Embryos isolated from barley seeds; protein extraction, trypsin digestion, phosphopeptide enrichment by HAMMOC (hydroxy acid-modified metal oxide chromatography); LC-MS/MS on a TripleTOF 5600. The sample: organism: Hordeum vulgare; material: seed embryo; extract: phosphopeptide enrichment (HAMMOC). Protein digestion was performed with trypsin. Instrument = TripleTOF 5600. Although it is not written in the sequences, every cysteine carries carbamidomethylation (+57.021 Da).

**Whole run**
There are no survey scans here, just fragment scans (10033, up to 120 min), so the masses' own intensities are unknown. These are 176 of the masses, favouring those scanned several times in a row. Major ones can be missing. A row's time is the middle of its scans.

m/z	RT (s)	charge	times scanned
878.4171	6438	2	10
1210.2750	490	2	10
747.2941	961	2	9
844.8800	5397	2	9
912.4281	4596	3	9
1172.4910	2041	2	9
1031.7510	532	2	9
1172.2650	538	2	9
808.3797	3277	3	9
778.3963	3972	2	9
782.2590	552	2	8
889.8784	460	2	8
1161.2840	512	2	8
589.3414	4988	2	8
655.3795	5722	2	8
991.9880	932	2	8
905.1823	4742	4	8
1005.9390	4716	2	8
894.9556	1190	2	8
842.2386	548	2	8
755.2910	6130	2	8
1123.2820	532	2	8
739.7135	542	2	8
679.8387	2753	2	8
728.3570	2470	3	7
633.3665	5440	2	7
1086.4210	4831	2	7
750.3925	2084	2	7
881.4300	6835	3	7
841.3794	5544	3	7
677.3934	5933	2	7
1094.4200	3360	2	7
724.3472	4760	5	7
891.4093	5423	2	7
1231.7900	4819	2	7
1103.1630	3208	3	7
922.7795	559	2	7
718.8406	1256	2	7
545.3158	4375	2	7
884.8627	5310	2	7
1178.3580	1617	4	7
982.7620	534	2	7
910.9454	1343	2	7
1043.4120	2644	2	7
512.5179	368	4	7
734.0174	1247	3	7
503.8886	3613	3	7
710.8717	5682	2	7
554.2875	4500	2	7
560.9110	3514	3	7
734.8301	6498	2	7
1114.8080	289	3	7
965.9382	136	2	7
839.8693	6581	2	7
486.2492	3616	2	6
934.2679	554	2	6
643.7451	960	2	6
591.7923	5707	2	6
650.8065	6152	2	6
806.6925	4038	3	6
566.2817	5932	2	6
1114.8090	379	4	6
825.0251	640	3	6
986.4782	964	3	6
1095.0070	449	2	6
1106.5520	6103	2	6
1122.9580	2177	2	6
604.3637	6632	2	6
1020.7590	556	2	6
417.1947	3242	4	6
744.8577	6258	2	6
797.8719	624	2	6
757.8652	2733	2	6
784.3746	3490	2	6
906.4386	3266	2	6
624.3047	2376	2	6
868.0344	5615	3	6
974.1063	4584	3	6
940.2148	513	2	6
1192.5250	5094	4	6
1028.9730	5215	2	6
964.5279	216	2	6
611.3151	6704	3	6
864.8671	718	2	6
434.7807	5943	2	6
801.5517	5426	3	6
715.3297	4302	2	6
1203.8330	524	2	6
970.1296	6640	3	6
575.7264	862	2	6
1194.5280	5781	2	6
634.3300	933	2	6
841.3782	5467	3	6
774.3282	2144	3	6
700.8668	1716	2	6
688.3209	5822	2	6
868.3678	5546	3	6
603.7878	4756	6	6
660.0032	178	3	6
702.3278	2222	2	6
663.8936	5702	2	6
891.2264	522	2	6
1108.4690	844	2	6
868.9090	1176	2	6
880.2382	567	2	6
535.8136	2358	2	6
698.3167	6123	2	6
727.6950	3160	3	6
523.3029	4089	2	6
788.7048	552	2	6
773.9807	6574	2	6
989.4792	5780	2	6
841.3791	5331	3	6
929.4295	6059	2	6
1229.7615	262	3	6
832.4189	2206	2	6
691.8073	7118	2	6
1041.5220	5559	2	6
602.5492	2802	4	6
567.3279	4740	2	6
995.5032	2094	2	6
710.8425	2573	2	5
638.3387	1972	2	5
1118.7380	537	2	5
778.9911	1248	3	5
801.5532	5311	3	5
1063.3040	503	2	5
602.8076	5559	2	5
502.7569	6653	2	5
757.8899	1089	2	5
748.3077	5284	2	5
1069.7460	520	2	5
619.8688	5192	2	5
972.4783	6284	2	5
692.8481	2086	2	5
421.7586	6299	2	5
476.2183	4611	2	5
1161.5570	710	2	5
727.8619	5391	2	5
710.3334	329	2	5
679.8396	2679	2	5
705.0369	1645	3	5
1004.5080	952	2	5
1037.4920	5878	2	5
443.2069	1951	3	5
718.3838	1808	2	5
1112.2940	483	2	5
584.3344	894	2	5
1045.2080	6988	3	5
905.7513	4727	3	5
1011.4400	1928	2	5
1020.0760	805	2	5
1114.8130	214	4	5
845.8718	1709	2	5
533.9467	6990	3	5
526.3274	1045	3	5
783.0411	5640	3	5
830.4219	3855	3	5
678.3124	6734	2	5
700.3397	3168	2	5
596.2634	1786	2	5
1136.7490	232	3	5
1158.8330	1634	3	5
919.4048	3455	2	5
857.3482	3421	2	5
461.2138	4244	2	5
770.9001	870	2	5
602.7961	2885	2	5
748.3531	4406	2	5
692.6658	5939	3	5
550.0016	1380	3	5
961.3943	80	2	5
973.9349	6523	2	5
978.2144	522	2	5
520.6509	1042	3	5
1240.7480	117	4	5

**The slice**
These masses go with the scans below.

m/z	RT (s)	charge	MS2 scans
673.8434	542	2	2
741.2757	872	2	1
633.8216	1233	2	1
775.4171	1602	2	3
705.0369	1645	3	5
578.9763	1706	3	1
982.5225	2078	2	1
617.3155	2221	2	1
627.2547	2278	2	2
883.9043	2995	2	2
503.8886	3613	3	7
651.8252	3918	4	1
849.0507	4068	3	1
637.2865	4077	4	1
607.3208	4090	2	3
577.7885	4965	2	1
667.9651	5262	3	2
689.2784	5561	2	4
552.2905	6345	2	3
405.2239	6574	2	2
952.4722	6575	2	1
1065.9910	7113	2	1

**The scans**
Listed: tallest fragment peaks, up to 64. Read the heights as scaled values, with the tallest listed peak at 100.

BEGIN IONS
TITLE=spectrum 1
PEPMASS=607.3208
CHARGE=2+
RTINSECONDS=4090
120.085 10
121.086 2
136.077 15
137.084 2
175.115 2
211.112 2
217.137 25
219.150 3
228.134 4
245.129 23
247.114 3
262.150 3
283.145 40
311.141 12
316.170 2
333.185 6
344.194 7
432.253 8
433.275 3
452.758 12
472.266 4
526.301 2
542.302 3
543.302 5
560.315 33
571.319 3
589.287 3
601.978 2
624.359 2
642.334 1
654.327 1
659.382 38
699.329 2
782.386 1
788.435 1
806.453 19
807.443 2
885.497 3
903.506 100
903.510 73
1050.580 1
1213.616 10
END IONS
Explained peaks: 262.150 [y2] | 333.185 [y3] | 432.253 [y4] | 560.315 [y5] | 659.382 [y6] | 806.453 [y7] | 903.506 [y8] | 1050.580 [y9] | 311.141 [b2] | 654.327 [b5] | 782.386 [b6] | 245.129 [y2-NH3] | 542.302 [y5-H2O] | 788.435 [y7-H2O] | 885.497 [y8-H2O] | 283.145 [a2] | 228.134 [internal-VQ] | 344.194 [internal-PFV] | 571.319 [internal-PFVQV] | 136.077 [imm(Y)]
ID: YFPFVQVASR
Reliability: 99%

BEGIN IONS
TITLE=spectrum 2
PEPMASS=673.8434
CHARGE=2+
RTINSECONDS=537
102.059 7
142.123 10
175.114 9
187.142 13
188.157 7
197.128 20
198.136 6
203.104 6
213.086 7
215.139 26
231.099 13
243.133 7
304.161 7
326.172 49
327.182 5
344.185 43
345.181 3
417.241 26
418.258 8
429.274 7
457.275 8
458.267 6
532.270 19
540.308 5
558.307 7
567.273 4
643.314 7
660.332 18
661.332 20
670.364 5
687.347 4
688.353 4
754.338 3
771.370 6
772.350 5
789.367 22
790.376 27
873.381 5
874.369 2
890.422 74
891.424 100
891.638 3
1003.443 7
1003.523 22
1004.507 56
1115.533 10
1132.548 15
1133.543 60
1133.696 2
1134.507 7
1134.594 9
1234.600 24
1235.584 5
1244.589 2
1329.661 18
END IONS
Explained peaks: 304.161 [y2] | 417.241 [y3] | 532.270 [y4] | 660.332 [y5] | 789.367 [y6] | 890.422 [y7] | 1003.523 [y8] | 1132.548 [y9] | 215.139 [b2] | 344.185 [b3] | 558.307 [b5] | 687.347 [b6] | 643.314 [y5-NH3] | 771.370 [y6-H2O] | 772.350 [y6-NH3] | 873.381 [y7-NH3] | 1115.533 [y9-NH3] | 197.128 [b2-H2O] | 326.172 [b3-H2O] | 540.308 [b5-H2O] | 187.142 [a2] | 203.104 [internal-TE-CO] | 213.086 [internal-TE-H2O] | 231.099 [internal-TE] | 243.133 [internal-EI]
ID: ITEITEQDLER
Reliability: 99%

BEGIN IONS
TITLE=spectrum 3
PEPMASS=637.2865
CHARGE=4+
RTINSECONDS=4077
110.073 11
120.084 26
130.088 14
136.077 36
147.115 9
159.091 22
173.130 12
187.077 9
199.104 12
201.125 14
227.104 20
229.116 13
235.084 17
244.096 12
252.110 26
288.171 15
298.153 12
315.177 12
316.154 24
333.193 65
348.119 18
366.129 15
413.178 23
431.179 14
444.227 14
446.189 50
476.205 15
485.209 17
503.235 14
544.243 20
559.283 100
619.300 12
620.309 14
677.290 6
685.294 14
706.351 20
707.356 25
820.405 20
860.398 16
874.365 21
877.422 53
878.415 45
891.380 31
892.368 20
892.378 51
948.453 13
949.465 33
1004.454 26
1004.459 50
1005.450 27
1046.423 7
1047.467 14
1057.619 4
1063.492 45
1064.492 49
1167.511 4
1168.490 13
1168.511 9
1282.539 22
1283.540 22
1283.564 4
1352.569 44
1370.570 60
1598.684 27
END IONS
Explained peaks: 147.115 [y1] | 333.193 [y2] | 559.283 [y4] | 706.351 [y5] | 820.405 [y6] | 877.422 [y7] | 948.453 [y8] | 1063.492 [y9] | 252.110 [b2] | 476.205 [b4] | 891.380 [b8] | 446.189 [b8++] | 1004.454 [b9] | 1167.511 [b10] | 1282.539 [b11] | 685.294 [b12++] | 130.088 [y1-NH3] | 444.227 [y3-H2O] | 860.398 [y7-NH3] | 235.084 [b2-NH3] | 1352.569 [b12-NH3] | 173.130 [internal-SI-CO] | 201.125 [internal-SI] | 227.104 [internal-PE] | 316.154 [internal-DSI] | 348.119 [internal-YDS-H2O] | 366.129 [internal-YDS] | 431.179 [internal-DSID] | 110.073 [imm(H)] | 136.077 [imm(Y)] | 159.091 [imm(W)] | 707.356 [y5 isotope] | 892.378 [b8 isotope] | 1005.450 [b9 isotope] | 1064.492 [y9 isotope] | 1168.511 [b10 isotope] | 1283.540 [b11 isotope]
ID: NHSHATQDLYDSIDAGNFPEWK via the M+1 peak
Reliability: 40%
Other candidates: NHSHATQ[Deamidated]DLYDSIDAGNFPEWK [25%]
Either deamidation, or the instrument picked a heavier isotope.

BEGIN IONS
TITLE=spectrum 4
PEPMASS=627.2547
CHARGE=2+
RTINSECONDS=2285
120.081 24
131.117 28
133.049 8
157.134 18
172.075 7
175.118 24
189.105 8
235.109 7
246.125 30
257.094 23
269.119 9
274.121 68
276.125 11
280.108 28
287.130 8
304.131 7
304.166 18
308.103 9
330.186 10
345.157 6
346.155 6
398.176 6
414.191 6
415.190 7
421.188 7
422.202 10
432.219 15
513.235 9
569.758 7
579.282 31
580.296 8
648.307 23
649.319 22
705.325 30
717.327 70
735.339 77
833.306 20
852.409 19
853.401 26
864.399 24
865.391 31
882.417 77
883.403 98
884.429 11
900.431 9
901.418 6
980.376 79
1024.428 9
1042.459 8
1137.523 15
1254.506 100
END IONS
Explained peaks: 175.118 [y1] | 304.166 [y2] | 432.219 [y3] | 579.282 [y4] | 833.306 [y6] | 980.376 [y7] | 274.121 [b2] | 421.188 [b3] | 287.130 [y2-NH3] | 415.190 [y3-NH3] | 648.307 [y5-H3PO4] | 735.339 [y6-H3PO4] | 882.417 [y7-H3PO4] | 1042.459 [y8-H3PO4] | 246.125 [a2] | 280.108 [internal-CF-CO] | 308.103 [internal-CF] | 120.081 [imm(F)]
ID: LCFSS[Phospho]FQER
Reliability: 95%

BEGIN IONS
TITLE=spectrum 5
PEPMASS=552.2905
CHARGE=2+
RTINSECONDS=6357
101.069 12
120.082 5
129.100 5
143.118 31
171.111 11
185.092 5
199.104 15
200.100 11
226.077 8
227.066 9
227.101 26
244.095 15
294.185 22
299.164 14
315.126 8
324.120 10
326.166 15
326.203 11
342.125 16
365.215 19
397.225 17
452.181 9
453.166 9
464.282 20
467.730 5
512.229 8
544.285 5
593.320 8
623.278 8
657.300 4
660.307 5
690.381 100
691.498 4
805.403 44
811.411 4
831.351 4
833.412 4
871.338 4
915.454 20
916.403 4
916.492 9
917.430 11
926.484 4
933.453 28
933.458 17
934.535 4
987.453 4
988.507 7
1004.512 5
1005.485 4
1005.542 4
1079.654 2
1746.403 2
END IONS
Explained peaks: 365.215 [y3] | 464.282 [y4] | 593.320 [y5] | 690.381 [y6] | 805.403 [y7] | 933.458 [y8] | 171.111 [b2] | 299.164 [b3] | 129.100 [y1-H2O] | 915.454 [y8-H2O] | 143.118 [a2] | 199.104 [internal-PE-CO] | 200.100 [internal-AQ] | 227.101 [internal-PE] | 315.126 [internal-AQD] | 326.166 [internal-PEV] | 342.125 [internal-DPE] | 101.069 [imm(Q)] | 120.082 [imm(F)]
ID: VAQDPEVAFK
Reliability: 99%

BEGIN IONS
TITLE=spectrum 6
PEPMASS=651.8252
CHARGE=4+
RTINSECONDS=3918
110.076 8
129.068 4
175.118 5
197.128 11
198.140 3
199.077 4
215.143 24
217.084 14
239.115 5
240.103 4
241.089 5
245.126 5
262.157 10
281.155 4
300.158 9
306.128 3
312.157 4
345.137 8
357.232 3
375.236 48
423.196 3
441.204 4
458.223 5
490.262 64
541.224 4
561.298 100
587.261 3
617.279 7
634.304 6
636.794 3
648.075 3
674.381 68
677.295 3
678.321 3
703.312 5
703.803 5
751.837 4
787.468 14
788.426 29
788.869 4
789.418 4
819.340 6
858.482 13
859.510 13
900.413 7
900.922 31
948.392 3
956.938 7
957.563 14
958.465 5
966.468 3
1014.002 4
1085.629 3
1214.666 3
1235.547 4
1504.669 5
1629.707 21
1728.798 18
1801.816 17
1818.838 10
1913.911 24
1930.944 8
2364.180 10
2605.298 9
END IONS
Explained peaks: 175.118 [y1] | 375.236 [y3] | 490.262 [y4] | 561.298 [y5] | 281.155 [y5++] | 674.381 [y6] | 787.468 [y7] | 957.563 [y9] | 1085.629 [y10] | 1214.666 [y11] | 587.261 [b5] | 1930.944 [b17] | 245.126 [y2-NH3] | 312.157 [b3-H2O] | 441.204 [b4-H2O] | 1235.547 [b11-H2O] | 751.837 [b13-NH3++] | 1629.707 [b14-H2O] | 1728.798 [b15-H2O] | 900.413 [b16-H2O++] | 900.922 [b16-NH3++] | 1913.911 [b17-NH3] | 956.938 [b17-H2O++] | 1014.002 [b18-NH3++] | 239.115 [internal-TH] | 300.158 [internal-LEG] | 345.137 [internal-SEQ] | 458.223 [internal-ISEQ]
ID: EISEQLEGHETHEQVAILADLSR
Reliability: 90%

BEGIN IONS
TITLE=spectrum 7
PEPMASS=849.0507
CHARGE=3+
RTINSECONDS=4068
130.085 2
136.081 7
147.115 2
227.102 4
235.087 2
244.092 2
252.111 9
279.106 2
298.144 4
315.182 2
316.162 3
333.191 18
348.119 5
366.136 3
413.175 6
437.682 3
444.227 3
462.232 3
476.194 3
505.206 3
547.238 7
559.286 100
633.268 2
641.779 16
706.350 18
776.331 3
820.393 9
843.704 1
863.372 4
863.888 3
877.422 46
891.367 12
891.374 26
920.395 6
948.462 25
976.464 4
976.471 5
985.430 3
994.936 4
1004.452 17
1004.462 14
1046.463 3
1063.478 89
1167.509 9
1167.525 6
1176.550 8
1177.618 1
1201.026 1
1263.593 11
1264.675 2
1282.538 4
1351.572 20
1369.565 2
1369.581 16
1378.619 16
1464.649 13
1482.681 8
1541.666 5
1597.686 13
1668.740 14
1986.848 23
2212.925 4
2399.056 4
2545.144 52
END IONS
Explained peaks: 147.115 [y1] | 333.191 [y2] | 462.232 [y3] | 559.286 [y4] | 706.350 [y5] | 820.393 [y6] | 877.422 [y7] | 948.462 [y8] | 1063.478 [y9] | 1176.550 [y10] | 1263.593 [y11] | 1378.619 [y12] | 1541.666 [y13] | 252.111 [b2] | 476.194 [b4] | 547.238 [b5] | 776.331 [b7] | 891.367 [b8] | 1004.452 [b9] | 1167.525 [b10] | 1282.538 [b11] | 641.779 [b11++] | 1369.581 [b12] | 1482.681 [b13] | 1597.686 [b14] | 1668.740 [b15] | 863.372 [b16++] | 920.395 [b17++] | 1986.848 [b18] | 2212.925 [b20] | 2399.056 [b21] | 130.085 [y1-NH3] | 315.182 [y2-H2O] | 316.162 [y2-NH3] | 444.227 [y3-H2O] | 1046.463 [y9-NH3] | 437.682 [b8-NH3++] | 633.268 [b11-NH3++] | 1351.572 [b12-H2O] | 1464.649 [b13-H2O] | 985.430 [b18-NH3++] | 2545.144 [precursor] | 227.102 [internal-PE] | 244.092 [internal-QD]
ID: NHSHATQDLYDSIDAGNFPEWK
Reliability: 99%

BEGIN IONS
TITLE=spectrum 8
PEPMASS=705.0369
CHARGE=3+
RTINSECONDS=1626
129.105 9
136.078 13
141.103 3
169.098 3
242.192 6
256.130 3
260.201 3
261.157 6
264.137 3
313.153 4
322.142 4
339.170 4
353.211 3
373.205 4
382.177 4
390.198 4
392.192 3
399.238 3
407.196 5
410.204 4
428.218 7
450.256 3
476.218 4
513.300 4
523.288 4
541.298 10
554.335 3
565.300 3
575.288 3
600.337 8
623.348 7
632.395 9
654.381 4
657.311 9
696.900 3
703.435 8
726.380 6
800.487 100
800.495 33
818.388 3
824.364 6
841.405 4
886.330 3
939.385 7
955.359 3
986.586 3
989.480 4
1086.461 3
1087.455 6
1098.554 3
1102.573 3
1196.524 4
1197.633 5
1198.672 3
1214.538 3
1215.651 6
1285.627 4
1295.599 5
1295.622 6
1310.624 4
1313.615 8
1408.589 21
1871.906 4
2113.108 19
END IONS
Explained peaks: 260.201 [y2] | 632.395 [y6] | 703.435 [y7] | 800.487 [y8] | 986.586 [y10] | 1198.672 [y12] | 696.900 [y14++] | 1871.906 [y18] | 554.335 [b5] | 818.388 [b7] | 1214.538 [b11] | 1313.615 [b12] | 657.311 [b12++] | 623.348 [b6-H3PO4] | 1196.524 [b11-H2O] | 1215.651 [b12-H3PO4] | 1295.599 [b12-H2O] | 1285.627 [a12] | 2113.108 [precursor] | 256.130 [internal-PAS] | 313.153 [internal-PSQ] | 407.196 [internal-PPPD] | 428.218 [internal-PASTA] | 541.298 [internal-PASTAL]
ID: KLPSQS[Phospho]PPPDSVPASTALIK
Reliability: 98%

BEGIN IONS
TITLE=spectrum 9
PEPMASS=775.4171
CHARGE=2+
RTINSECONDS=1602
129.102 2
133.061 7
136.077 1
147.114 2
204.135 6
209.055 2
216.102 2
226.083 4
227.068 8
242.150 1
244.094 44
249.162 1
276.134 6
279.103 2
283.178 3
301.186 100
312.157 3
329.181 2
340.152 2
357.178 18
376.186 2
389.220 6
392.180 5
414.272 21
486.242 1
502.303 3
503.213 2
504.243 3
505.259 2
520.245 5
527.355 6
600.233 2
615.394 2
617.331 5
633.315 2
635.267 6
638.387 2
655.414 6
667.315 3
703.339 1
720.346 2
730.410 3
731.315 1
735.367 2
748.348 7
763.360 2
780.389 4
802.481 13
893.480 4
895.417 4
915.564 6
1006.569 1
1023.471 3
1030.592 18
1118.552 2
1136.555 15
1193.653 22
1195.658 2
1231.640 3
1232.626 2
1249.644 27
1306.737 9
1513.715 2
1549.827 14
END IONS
Explained peaks: 147.114 [y1] | 204.135 [y2] | 301.186 [y3] | 414.272 [y4] | 527.355 [y5] | 655.414 [y6] | 802.481 [y7] | 915.564 [y8] | 1030.592 [y9] | 1193.653 [y10] | 1306.737 [y11] | 244.094 [b2] | 357.178 [b3] | 520.245 [b4] | 635.267 [b5] | 748.348 [b6] | 895.417 [b7] | 1023.471 [b8] | 1136.555 [b9] | 1249.644 [b10] | 129.102 [y1-H2O] | 283.178 [y3-H2O] | 638.387 [y6-NH3] | 226.083 [b2-H2O] | 227.068 [b2-NH3] | 340.152 [b3-NH3] | 503.213 [b4-NH3] | 731.315 [b6-NH3] | 1118.552 [b9-H2O] | 1231.640 [b10-H2O] | 1232.626 [b10-NH3] | 216.102 [a2] | 329.181 [a3] | 1549.827 [precursor] | 242.150 [internal-QI] | 276.134 [internal-FQ] | 376.186 [internal-DIF] | 389.220 [internal-IFQ] | 392.180 [internal-IYD] | 502.303 [internal-IFQL] | 504.243 [internal-DIFQ] | 136.077 [imm(Y)]
ID: DQIYDIFQLLPGK
Reliability: 99%

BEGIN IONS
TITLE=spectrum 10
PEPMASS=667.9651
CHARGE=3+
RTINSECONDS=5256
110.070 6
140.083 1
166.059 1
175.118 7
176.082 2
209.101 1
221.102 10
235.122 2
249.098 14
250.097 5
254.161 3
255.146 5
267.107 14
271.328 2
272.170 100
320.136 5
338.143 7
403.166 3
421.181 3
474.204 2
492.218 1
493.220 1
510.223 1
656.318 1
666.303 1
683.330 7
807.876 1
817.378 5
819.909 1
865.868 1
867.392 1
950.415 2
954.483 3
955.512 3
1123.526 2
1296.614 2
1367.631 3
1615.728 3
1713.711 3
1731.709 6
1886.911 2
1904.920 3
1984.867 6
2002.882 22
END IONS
Explained peaks: 175.118 [y1] | 272.170 [y2] | 267.107 [b2] | 338.143 [b3] | 510.223 [b5] | 254.161 [y2-H2O] | 255.146 [y2-NH3] | 235.122 [y4-NH3++] | 249.098 [b2-H2O] | 320.136 [b3-H2O] | 421.181 [b4-H2O] | 492.218 [b5-H2O] | 209.101 [internal-HA] | 110.070 [imm(H)]
ID: EHATAASY[Phospho]HPTAGAAVDPR
Reliability: 45%
Other candidates: EHATAAS[Phospho]YHPTAGAAVDPR [40%]
The peaks do not settle the modification site.

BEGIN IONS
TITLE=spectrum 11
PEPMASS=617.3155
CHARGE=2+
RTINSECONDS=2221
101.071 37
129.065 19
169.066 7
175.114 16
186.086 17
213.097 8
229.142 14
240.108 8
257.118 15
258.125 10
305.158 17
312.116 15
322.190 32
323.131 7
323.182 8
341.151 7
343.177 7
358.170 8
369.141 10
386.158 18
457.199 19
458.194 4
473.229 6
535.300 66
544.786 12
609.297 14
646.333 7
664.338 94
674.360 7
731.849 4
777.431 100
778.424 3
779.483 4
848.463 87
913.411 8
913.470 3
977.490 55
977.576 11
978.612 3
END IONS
Explained peaks: 322.190 [y2] | 535.300 [y4] | 664.338 [y5] | 777.431 [y6] | 848.463 [y7] | 977.490 [y8] | 129.065 [b2] | 457.199 [b5] | 305.158 [y2-NH3] | 646.333 [y5-H2O] | 369.141 [b4-NH3] | 101.071 [a2] | 186.086 [internal-GQ]
ID: AGQEALENVFR
Reliability: 99%

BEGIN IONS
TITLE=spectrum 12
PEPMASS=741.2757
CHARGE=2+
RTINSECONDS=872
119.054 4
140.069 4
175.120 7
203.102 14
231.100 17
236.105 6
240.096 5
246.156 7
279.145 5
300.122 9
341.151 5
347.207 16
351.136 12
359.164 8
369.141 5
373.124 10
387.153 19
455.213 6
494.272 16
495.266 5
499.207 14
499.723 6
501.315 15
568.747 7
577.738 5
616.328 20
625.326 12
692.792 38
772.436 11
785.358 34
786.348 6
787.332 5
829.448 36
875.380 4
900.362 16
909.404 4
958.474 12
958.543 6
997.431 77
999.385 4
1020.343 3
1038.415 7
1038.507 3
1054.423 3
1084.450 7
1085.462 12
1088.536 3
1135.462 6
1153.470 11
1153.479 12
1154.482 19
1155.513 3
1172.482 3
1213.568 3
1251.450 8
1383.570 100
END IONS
Explained peaks: 175.120 [y1] | 246.156 [y2] | 347.207 [y3] | 494.272 [y4] | 785.358 [y6] | 900.362 [y7] | 997.431 [y8] | 499.207 [y8++] | 1084.450 [y9] | 1251.450 [y10] | 231.100 [b2] | 1153.479 [y10-H3PO4] | 300.122 [b3-H3PO4] | 387.153 [b4-H3PO4] | 203.102 [a2]
ID: TES[Phospho]SPDCMFTAR
Reliability: 98%

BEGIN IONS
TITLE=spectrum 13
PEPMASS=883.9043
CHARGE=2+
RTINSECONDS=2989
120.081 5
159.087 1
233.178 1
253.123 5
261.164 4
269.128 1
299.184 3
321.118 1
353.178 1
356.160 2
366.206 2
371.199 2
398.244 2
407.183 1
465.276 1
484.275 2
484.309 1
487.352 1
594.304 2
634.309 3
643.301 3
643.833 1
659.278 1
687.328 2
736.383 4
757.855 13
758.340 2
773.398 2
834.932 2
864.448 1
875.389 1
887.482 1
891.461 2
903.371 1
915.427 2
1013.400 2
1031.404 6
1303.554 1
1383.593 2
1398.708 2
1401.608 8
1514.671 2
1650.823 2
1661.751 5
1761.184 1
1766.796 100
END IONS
Explained peaks: 253.123 [y2] | 366.206 [y3] | 465.276 [y4] | 736.383 [y7] | 864.448 [y8] | 903.371 [b9] | 1031.404 [b10] | 1401.608 [b14] | 1514.671 [b15] | 757.855 [b15++] | 1661.751 [b16] | 269.128 [b4-H3PO4] | 356.160 [b5-H3PO4] | 1013.400 [b10-H2O] | 1383.593 [b14-H2O] | 834.932 [precursor-H3PO4++] | 875.389 [precursor-NH3++] | 1766.796 [precursor] | 484.275 [internal-PSSVI] | 120.081 [imm(F)]
ID: AGAS[Phospho]SSSFKQPSSVIFS
Reliability: 30%
Other candidates: AGASSSS[Phospho]FKQPSSVIFS [30%]; AGASS[Phospho]SSFKQPSSVIFS [20%]; AGASSS[Phospho]SFKQPSSVIFS [15%]
The peaks do not settle the modification site.

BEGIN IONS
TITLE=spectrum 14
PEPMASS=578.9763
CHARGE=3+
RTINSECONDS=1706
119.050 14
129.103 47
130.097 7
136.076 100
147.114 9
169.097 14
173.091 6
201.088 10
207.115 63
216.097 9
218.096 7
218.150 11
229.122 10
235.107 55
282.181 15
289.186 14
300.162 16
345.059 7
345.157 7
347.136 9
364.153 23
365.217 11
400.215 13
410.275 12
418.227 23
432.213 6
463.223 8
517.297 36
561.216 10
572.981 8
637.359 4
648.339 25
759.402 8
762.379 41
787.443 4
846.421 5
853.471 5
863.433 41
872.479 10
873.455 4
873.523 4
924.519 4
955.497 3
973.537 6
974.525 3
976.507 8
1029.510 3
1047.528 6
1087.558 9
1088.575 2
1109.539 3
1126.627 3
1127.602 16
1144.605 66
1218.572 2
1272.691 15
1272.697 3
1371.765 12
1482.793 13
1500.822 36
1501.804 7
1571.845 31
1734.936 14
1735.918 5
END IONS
Explained peaks: 147.114 [y1] | 218.150 [y2] | 289.186 [y3] | 418.227 [y4] | 517.297 [y5] | 648.339 [y6] | 762.379 [y7] | 863.433 [y8] | 432.213 [y8++] | 976.507 [y9] | 1144.605 [y11] | 1272.697 [y12] | 1371.765 [y13] | 1500.822 [y14] | 1571.845 [y15] | 235.107 [b2] | 364.153 [b3] | 463.223 [b4] | 759.402 [b7] | 872.479 [b8] | 973.537 [b9] | 1087.558 [b10] | 129.103 [y1-H2O] | 400.215 [y4-H2O] | 1482.793 [y14-H2O] | 207.115 [a2] | 572.981 [precursor-H2O+++] | 169.097 [internal-PA] | 173.091 [internal-AE-CO] | 201.088 [internal-AE] | 216.097 [internal-TN] | 282.181 [internal-PAL] | 345.157 [internal-NMV] | 347.136 [internal-TNM] | 410.275 [internal-KPAL] | 136.076 [imm(Y)]
ID: YAEVKPALTNMVEAAK
Reliability: 99%

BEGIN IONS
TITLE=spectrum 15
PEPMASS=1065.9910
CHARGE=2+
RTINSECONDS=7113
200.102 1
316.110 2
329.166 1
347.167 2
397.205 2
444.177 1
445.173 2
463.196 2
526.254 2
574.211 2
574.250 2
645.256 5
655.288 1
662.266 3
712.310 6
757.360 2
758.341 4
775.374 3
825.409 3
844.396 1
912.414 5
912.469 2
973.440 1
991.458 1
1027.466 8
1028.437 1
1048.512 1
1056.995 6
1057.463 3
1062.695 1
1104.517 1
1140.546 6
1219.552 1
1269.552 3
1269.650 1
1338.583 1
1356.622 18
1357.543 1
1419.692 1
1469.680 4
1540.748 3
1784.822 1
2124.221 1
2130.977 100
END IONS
Explained peaks: 397.205 [y3] | 526.254 [y4] | 655.288 [y5] | 712.310 [y6] | 825.409 [y7] | 912.414 [y8] | 1027.466 [y9] | 1140.546 [y10] | 1356.622 [y12] | 1469.680 [y13] | 1540.748 [y14] | 1784.822 [y16] | 200.102 [b2] | 347.167 [b3] | 662.266 [b6] | 775.374 [b7] | 1104.517 [b10] | 1219.552 [b11] | 1419.692 [b13] | 1338.583 [y12-H2O] | 329.166 [b3-H2O] | 445.173 [b4-NH3] | 574.211 [b5-NH3] | 645.256 [b6-NH3] | 757.360 [b7-H2O] | 758.341 [b7-NH3] | 844.396 [b8-H2O] | 973.440 [b9-H2O] | 1056.995 [precursor-H2O++] | 1057.463 [precursor-NH3++] | 2130.977 [precursor]
ID: QAFDEAISELDSLGEESYK
Reliability: 99%

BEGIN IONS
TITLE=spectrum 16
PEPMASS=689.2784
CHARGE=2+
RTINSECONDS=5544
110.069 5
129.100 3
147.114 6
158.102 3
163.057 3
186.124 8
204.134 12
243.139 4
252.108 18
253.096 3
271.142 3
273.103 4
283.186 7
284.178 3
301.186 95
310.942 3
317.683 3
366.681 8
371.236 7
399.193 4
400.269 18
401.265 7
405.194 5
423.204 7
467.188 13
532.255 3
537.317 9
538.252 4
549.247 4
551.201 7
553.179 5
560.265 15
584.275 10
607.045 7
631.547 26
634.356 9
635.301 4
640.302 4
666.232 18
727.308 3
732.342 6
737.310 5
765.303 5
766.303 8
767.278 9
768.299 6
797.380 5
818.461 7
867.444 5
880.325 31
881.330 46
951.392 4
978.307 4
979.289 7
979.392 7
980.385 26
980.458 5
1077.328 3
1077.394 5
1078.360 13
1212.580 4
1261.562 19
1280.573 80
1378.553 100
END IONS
Explained peaks: none
ID: no reliable match

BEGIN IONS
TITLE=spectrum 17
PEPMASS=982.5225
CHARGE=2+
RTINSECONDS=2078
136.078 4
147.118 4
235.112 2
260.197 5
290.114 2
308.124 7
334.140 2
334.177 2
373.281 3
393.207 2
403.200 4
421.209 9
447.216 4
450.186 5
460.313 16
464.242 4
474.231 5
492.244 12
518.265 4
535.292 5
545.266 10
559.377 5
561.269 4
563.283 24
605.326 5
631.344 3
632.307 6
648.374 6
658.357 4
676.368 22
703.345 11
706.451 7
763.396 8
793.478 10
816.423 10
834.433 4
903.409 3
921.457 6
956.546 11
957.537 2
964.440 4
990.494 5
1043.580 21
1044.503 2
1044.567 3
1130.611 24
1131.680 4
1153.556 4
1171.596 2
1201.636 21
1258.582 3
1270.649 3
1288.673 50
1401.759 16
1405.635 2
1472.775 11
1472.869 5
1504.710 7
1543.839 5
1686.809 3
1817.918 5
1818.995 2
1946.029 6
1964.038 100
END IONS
Explained peaks: 260.197 [y2] | 373.281 [y3] | 460.313 [y4] | 559.377 [y5] | 706.451 [y6] | 793.478 [y7] | 956.546 [y8] | 1043.580 [y9] | 1130.611 [y10] | 1201.636 [y11] | 1288.673 [y12] | 1401.759 [y13] | 1472.775 [y14] | 1543.839 [y15] | 308.124 [b3] | 421.209 [b4] | 492.244 [b5] | 563.283 [b6] | 676.368 [b7] | 763.396 [b8] | 834.433 [b9] | 921.457 [b10] | 1258.582 [b13] | 1504.710 [b15] | 1817.918 [b18] | 1270.649 [y12-H2O] | 290.114 [b3-H2O] | 403.200 [b4-H2O] | 474.231 [b5-H2O] | 545.266 [b6-H2O] | 658.357 [b7-H2O] | 816.423 [b9-H2O] | 990.494 [b11-H2O] | 1153.556 [b12-H2O] | 1686.809 [b17-H2O] | 648.374 [a7] | 1964.038 [precursor] | 334.177 [internal-GYL] | 136.078 [imm(Y)]
ID: SGYLAAISASSYSFVSLLK
Reliability: 99%

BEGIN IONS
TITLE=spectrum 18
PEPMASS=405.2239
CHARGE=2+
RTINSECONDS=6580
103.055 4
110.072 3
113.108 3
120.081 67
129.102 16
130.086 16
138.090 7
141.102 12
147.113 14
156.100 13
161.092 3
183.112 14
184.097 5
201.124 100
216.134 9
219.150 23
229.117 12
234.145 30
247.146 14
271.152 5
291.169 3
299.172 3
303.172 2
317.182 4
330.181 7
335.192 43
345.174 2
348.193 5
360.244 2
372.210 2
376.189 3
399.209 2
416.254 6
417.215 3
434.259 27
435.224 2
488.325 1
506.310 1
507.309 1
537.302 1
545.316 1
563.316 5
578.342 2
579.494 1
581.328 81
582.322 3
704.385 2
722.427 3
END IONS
Explained peaks: 147.113 [y1] | 234.145 [y2] | 335.192 [y3] | 434.259 [y4] | 581.328 [y5] | 291.169 [y5++] | 229.117 [b2] | 376.189 [b3] | 129.102 [y1-H2O] | 130.086 [y1-NH3] | 216.134 [y2-H2O] | 317.182 [y3-H2O] | 416.254 [y4-H2O] | 563.316 [y5-H2O] | 201.124 [a2] | 348.193 [a3] | 219.150 [internal-FV-CO] | 247.146 [internal-FV] | 435.224 [internal-FVTS] | 120.081 [imm(F)]
ID: DLFVTSK
Reliability: 99%

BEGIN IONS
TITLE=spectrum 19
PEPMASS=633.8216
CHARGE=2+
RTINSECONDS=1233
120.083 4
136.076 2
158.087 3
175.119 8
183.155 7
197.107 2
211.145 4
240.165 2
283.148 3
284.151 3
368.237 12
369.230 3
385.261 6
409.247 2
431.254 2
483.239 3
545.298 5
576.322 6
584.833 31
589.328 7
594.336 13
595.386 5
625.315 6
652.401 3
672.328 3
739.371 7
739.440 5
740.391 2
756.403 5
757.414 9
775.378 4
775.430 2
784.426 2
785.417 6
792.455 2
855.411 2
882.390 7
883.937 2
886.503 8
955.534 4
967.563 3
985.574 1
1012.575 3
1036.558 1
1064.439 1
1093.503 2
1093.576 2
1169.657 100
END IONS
Explained peaks: 175.119 [y1] | 385.261 [y3] | 595.386 [y5] | 652.401 [y6] | 739.440 [y7] | 886.503 [y8] | 882.390 [b8] | 955.534 [y9-H3PO4] | 1012.575 [y10-H3PO4] | 1093.503 [y10-NH3] | 197.107 [b2-NH3] | 283.148 [b3-H3PO4] | 584.833 [precursor-H3PO4++] | 625.315 [precursor-NH3++] | 120.083 [imm(F)]
ID: RGS[Phospho]FSGPIPLR
Reliability: 99%

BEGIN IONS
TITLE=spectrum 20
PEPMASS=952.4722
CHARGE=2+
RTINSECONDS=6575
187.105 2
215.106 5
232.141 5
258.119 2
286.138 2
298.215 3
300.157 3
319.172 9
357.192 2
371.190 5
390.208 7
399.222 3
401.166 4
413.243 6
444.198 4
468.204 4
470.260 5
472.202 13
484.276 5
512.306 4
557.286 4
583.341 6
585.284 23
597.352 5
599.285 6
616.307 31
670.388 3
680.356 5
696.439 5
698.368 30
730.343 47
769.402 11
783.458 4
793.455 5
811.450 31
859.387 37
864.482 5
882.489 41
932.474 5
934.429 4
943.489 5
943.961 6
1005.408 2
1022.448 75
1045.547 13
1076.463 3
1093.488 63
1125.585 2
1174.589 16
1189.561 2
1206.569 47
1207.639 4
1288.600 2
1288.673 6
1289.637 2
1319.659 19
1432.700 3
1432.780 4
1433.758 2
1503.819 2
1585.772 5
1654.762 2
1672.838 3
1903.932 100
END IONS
Explained peaks: 232.141 [y2] | 319.172 [y3] | 390.208 [y4] | 616.307 [y6] | 730.343 [y7] | 859.387 [y8] | 1022.448 [y9] | 1093.488 [y10] | 1206.569 [y11] | 1319.659 [y12] | 215.106 [b2] | 286.138 [b3] | 401.166 [b4] | 472.202 [b5] | 585.284 [b6] | 698.368 [b7] | 811.450 [b8] | 882.489 [b9] | 1045.547 [b10] | 1174.589 [b11] | 1585.772 [b15] | 599.285 [y6-NH3] | 1005.408 [y9-NH3] | 1076.463 [y10-NH3] | 1189.561 [y11-NH3] | 680.356 [b7-H2O] | 793.455 [b8-H2O] | 864.482 [b9-H2O] | 187.105 [a2] | 783.458 [a8] | 943.961 [precursor-NH3++] | 1903.932 [precursor] | 371.190 [internal-ADAL]
ID: DVADALLLAYENPEASGR
Reliability: 99%

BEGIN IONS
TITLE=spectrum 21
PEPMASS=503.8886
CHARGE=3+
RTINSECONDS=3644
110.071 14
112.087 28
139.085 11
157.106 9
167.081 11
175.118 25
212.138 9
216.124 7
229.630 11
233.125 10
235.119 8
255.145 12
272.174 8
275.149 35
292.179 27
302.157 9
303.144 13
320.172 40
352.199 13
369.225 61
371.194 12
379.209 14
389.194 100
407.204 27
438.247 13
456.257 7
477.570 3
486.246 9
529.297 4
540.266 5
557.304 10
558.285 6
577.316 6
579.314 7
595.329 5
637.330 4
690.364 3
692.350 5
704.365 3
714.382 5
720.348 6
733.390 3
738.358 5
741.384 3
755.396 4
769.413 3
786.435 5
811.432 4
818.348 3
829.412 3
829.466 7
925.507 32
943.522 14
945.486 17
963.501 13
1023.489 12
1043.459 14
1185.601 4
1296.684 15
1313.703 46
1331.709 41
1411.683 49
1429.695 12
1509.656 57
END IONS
Explained peaks: 175.118 [y1] | 272.174 [y2] | 369.225 [y3] | 1023.489 [y8] | 320.172 [b2] | 818.348 [b6] | 255.145 [y2-NH3] | 352.199 [y3-NH3] | 438.247 [y4-H3PO4] | 925.507 [y8-H3PO4] | 302.157 [b2-H2O] | 303.144 [b2-NH3] | 389.194 [b3-H3PO4] | 486.246 [b4-H3PO4] | 720.348 [b6-H3PO4] | 1043.459 [b8-H3PO4] | 292.179 [a2] | 1509.656 [precursor] | 235.119 [internal-PH] | 110.071 [imm(H)] | 112.087 [imm(R-NH3)]
ID: RYS[Phospho]PPHRS[Phospho]PPR
Reliability: 99%

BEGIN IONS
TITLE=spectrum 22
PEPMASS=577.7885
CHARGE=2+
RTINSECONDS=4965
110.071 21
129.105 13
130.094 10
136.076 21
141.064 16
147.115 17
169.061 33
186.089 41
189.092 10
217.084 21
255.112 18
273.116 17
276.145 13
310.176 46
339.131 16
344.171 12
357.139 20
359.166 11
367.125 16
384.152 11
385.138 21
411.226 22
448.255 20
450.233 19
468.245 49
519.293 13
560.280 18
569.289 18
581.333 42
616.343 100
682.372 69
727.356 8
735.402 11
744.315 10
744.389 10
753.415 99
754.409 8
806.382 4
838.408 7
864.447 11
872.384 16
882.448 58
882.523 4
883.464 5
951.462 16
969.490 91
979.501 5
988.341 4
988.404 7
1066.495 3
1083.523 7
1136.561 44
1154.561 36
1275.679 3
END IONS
Explained peaks: 147.115 [y1] | 310.176 [y2] | 411.226 [y3] | 468.245 [y4] | 581.333 [y5] | 682.372 [y6] | 753.415 [y7] | 882.448 [y8] | 969.490 [y9] | 1083.523 [y10] | 186.089 [b2] | 273.116 [b3] | 450.233 [y4-H2O] | 735.402 [y7-H2O] | 864.447 [y8-H2O] | 951.462 [y9-H2O] | 1066.495 [y10-NH3] | 169.061 [b2-NH3] | 255.112 [b3-H2O] | 384.152 [b4-H2O] | 385.138 [b4-NH3] | 217.084 [internal-SE] | 136.076 [imm(Y)]
ID: ANSEATLGTYK
Reliability: 99%

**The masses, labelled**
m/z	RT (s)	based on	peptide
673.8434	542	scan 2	ITEITEQDLER
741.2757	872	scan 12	TES[Phospho]SPDCMFTAR
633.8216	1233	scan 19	RGS[Phospho]FSGPIPLR
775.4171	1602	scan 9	DQIYDIFQLLPGK
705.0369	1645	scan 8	KLPSQS[Phospho]PPPDSVPASTALIK
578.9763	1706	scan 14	YAEVKPALTNMVEAAK
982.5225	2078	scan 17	SGYLAAISASSYSFVSLLK
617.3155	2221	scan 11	AGQEALENVFR
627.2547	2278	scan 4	LCFSS[Phospho]FQER
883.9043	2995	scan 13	AGAS[Phospho]SSSFKQPSSVIFS (site uncertain)
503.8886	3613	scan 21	RYS[Phospho]PPHRS[Phospho]PPR
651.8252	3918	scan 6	EISEQLEGHETHEQVAILADLSR
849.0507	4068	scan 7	NHSHATQDLYDSIDAGNFPEWK
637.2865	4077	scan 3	NHSHATQDLYDSIDAGNFPEWK via the M+1 peak (only a guess)
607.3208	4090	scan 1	YFPFVQVASR
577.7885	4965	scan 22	ANSEATLGTYK
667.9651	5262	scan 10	EHATAASY[Phospho]HPTAGAAVDPR (site uncertain)
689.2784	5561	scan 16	not assigned
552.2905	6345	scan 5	VAQDPEVAFK
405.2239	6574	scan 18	DLFVTSK
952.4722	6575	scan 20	DVADALLLAYENPEASGR
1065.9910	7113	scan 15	QAFDEAISELDSLGEESYK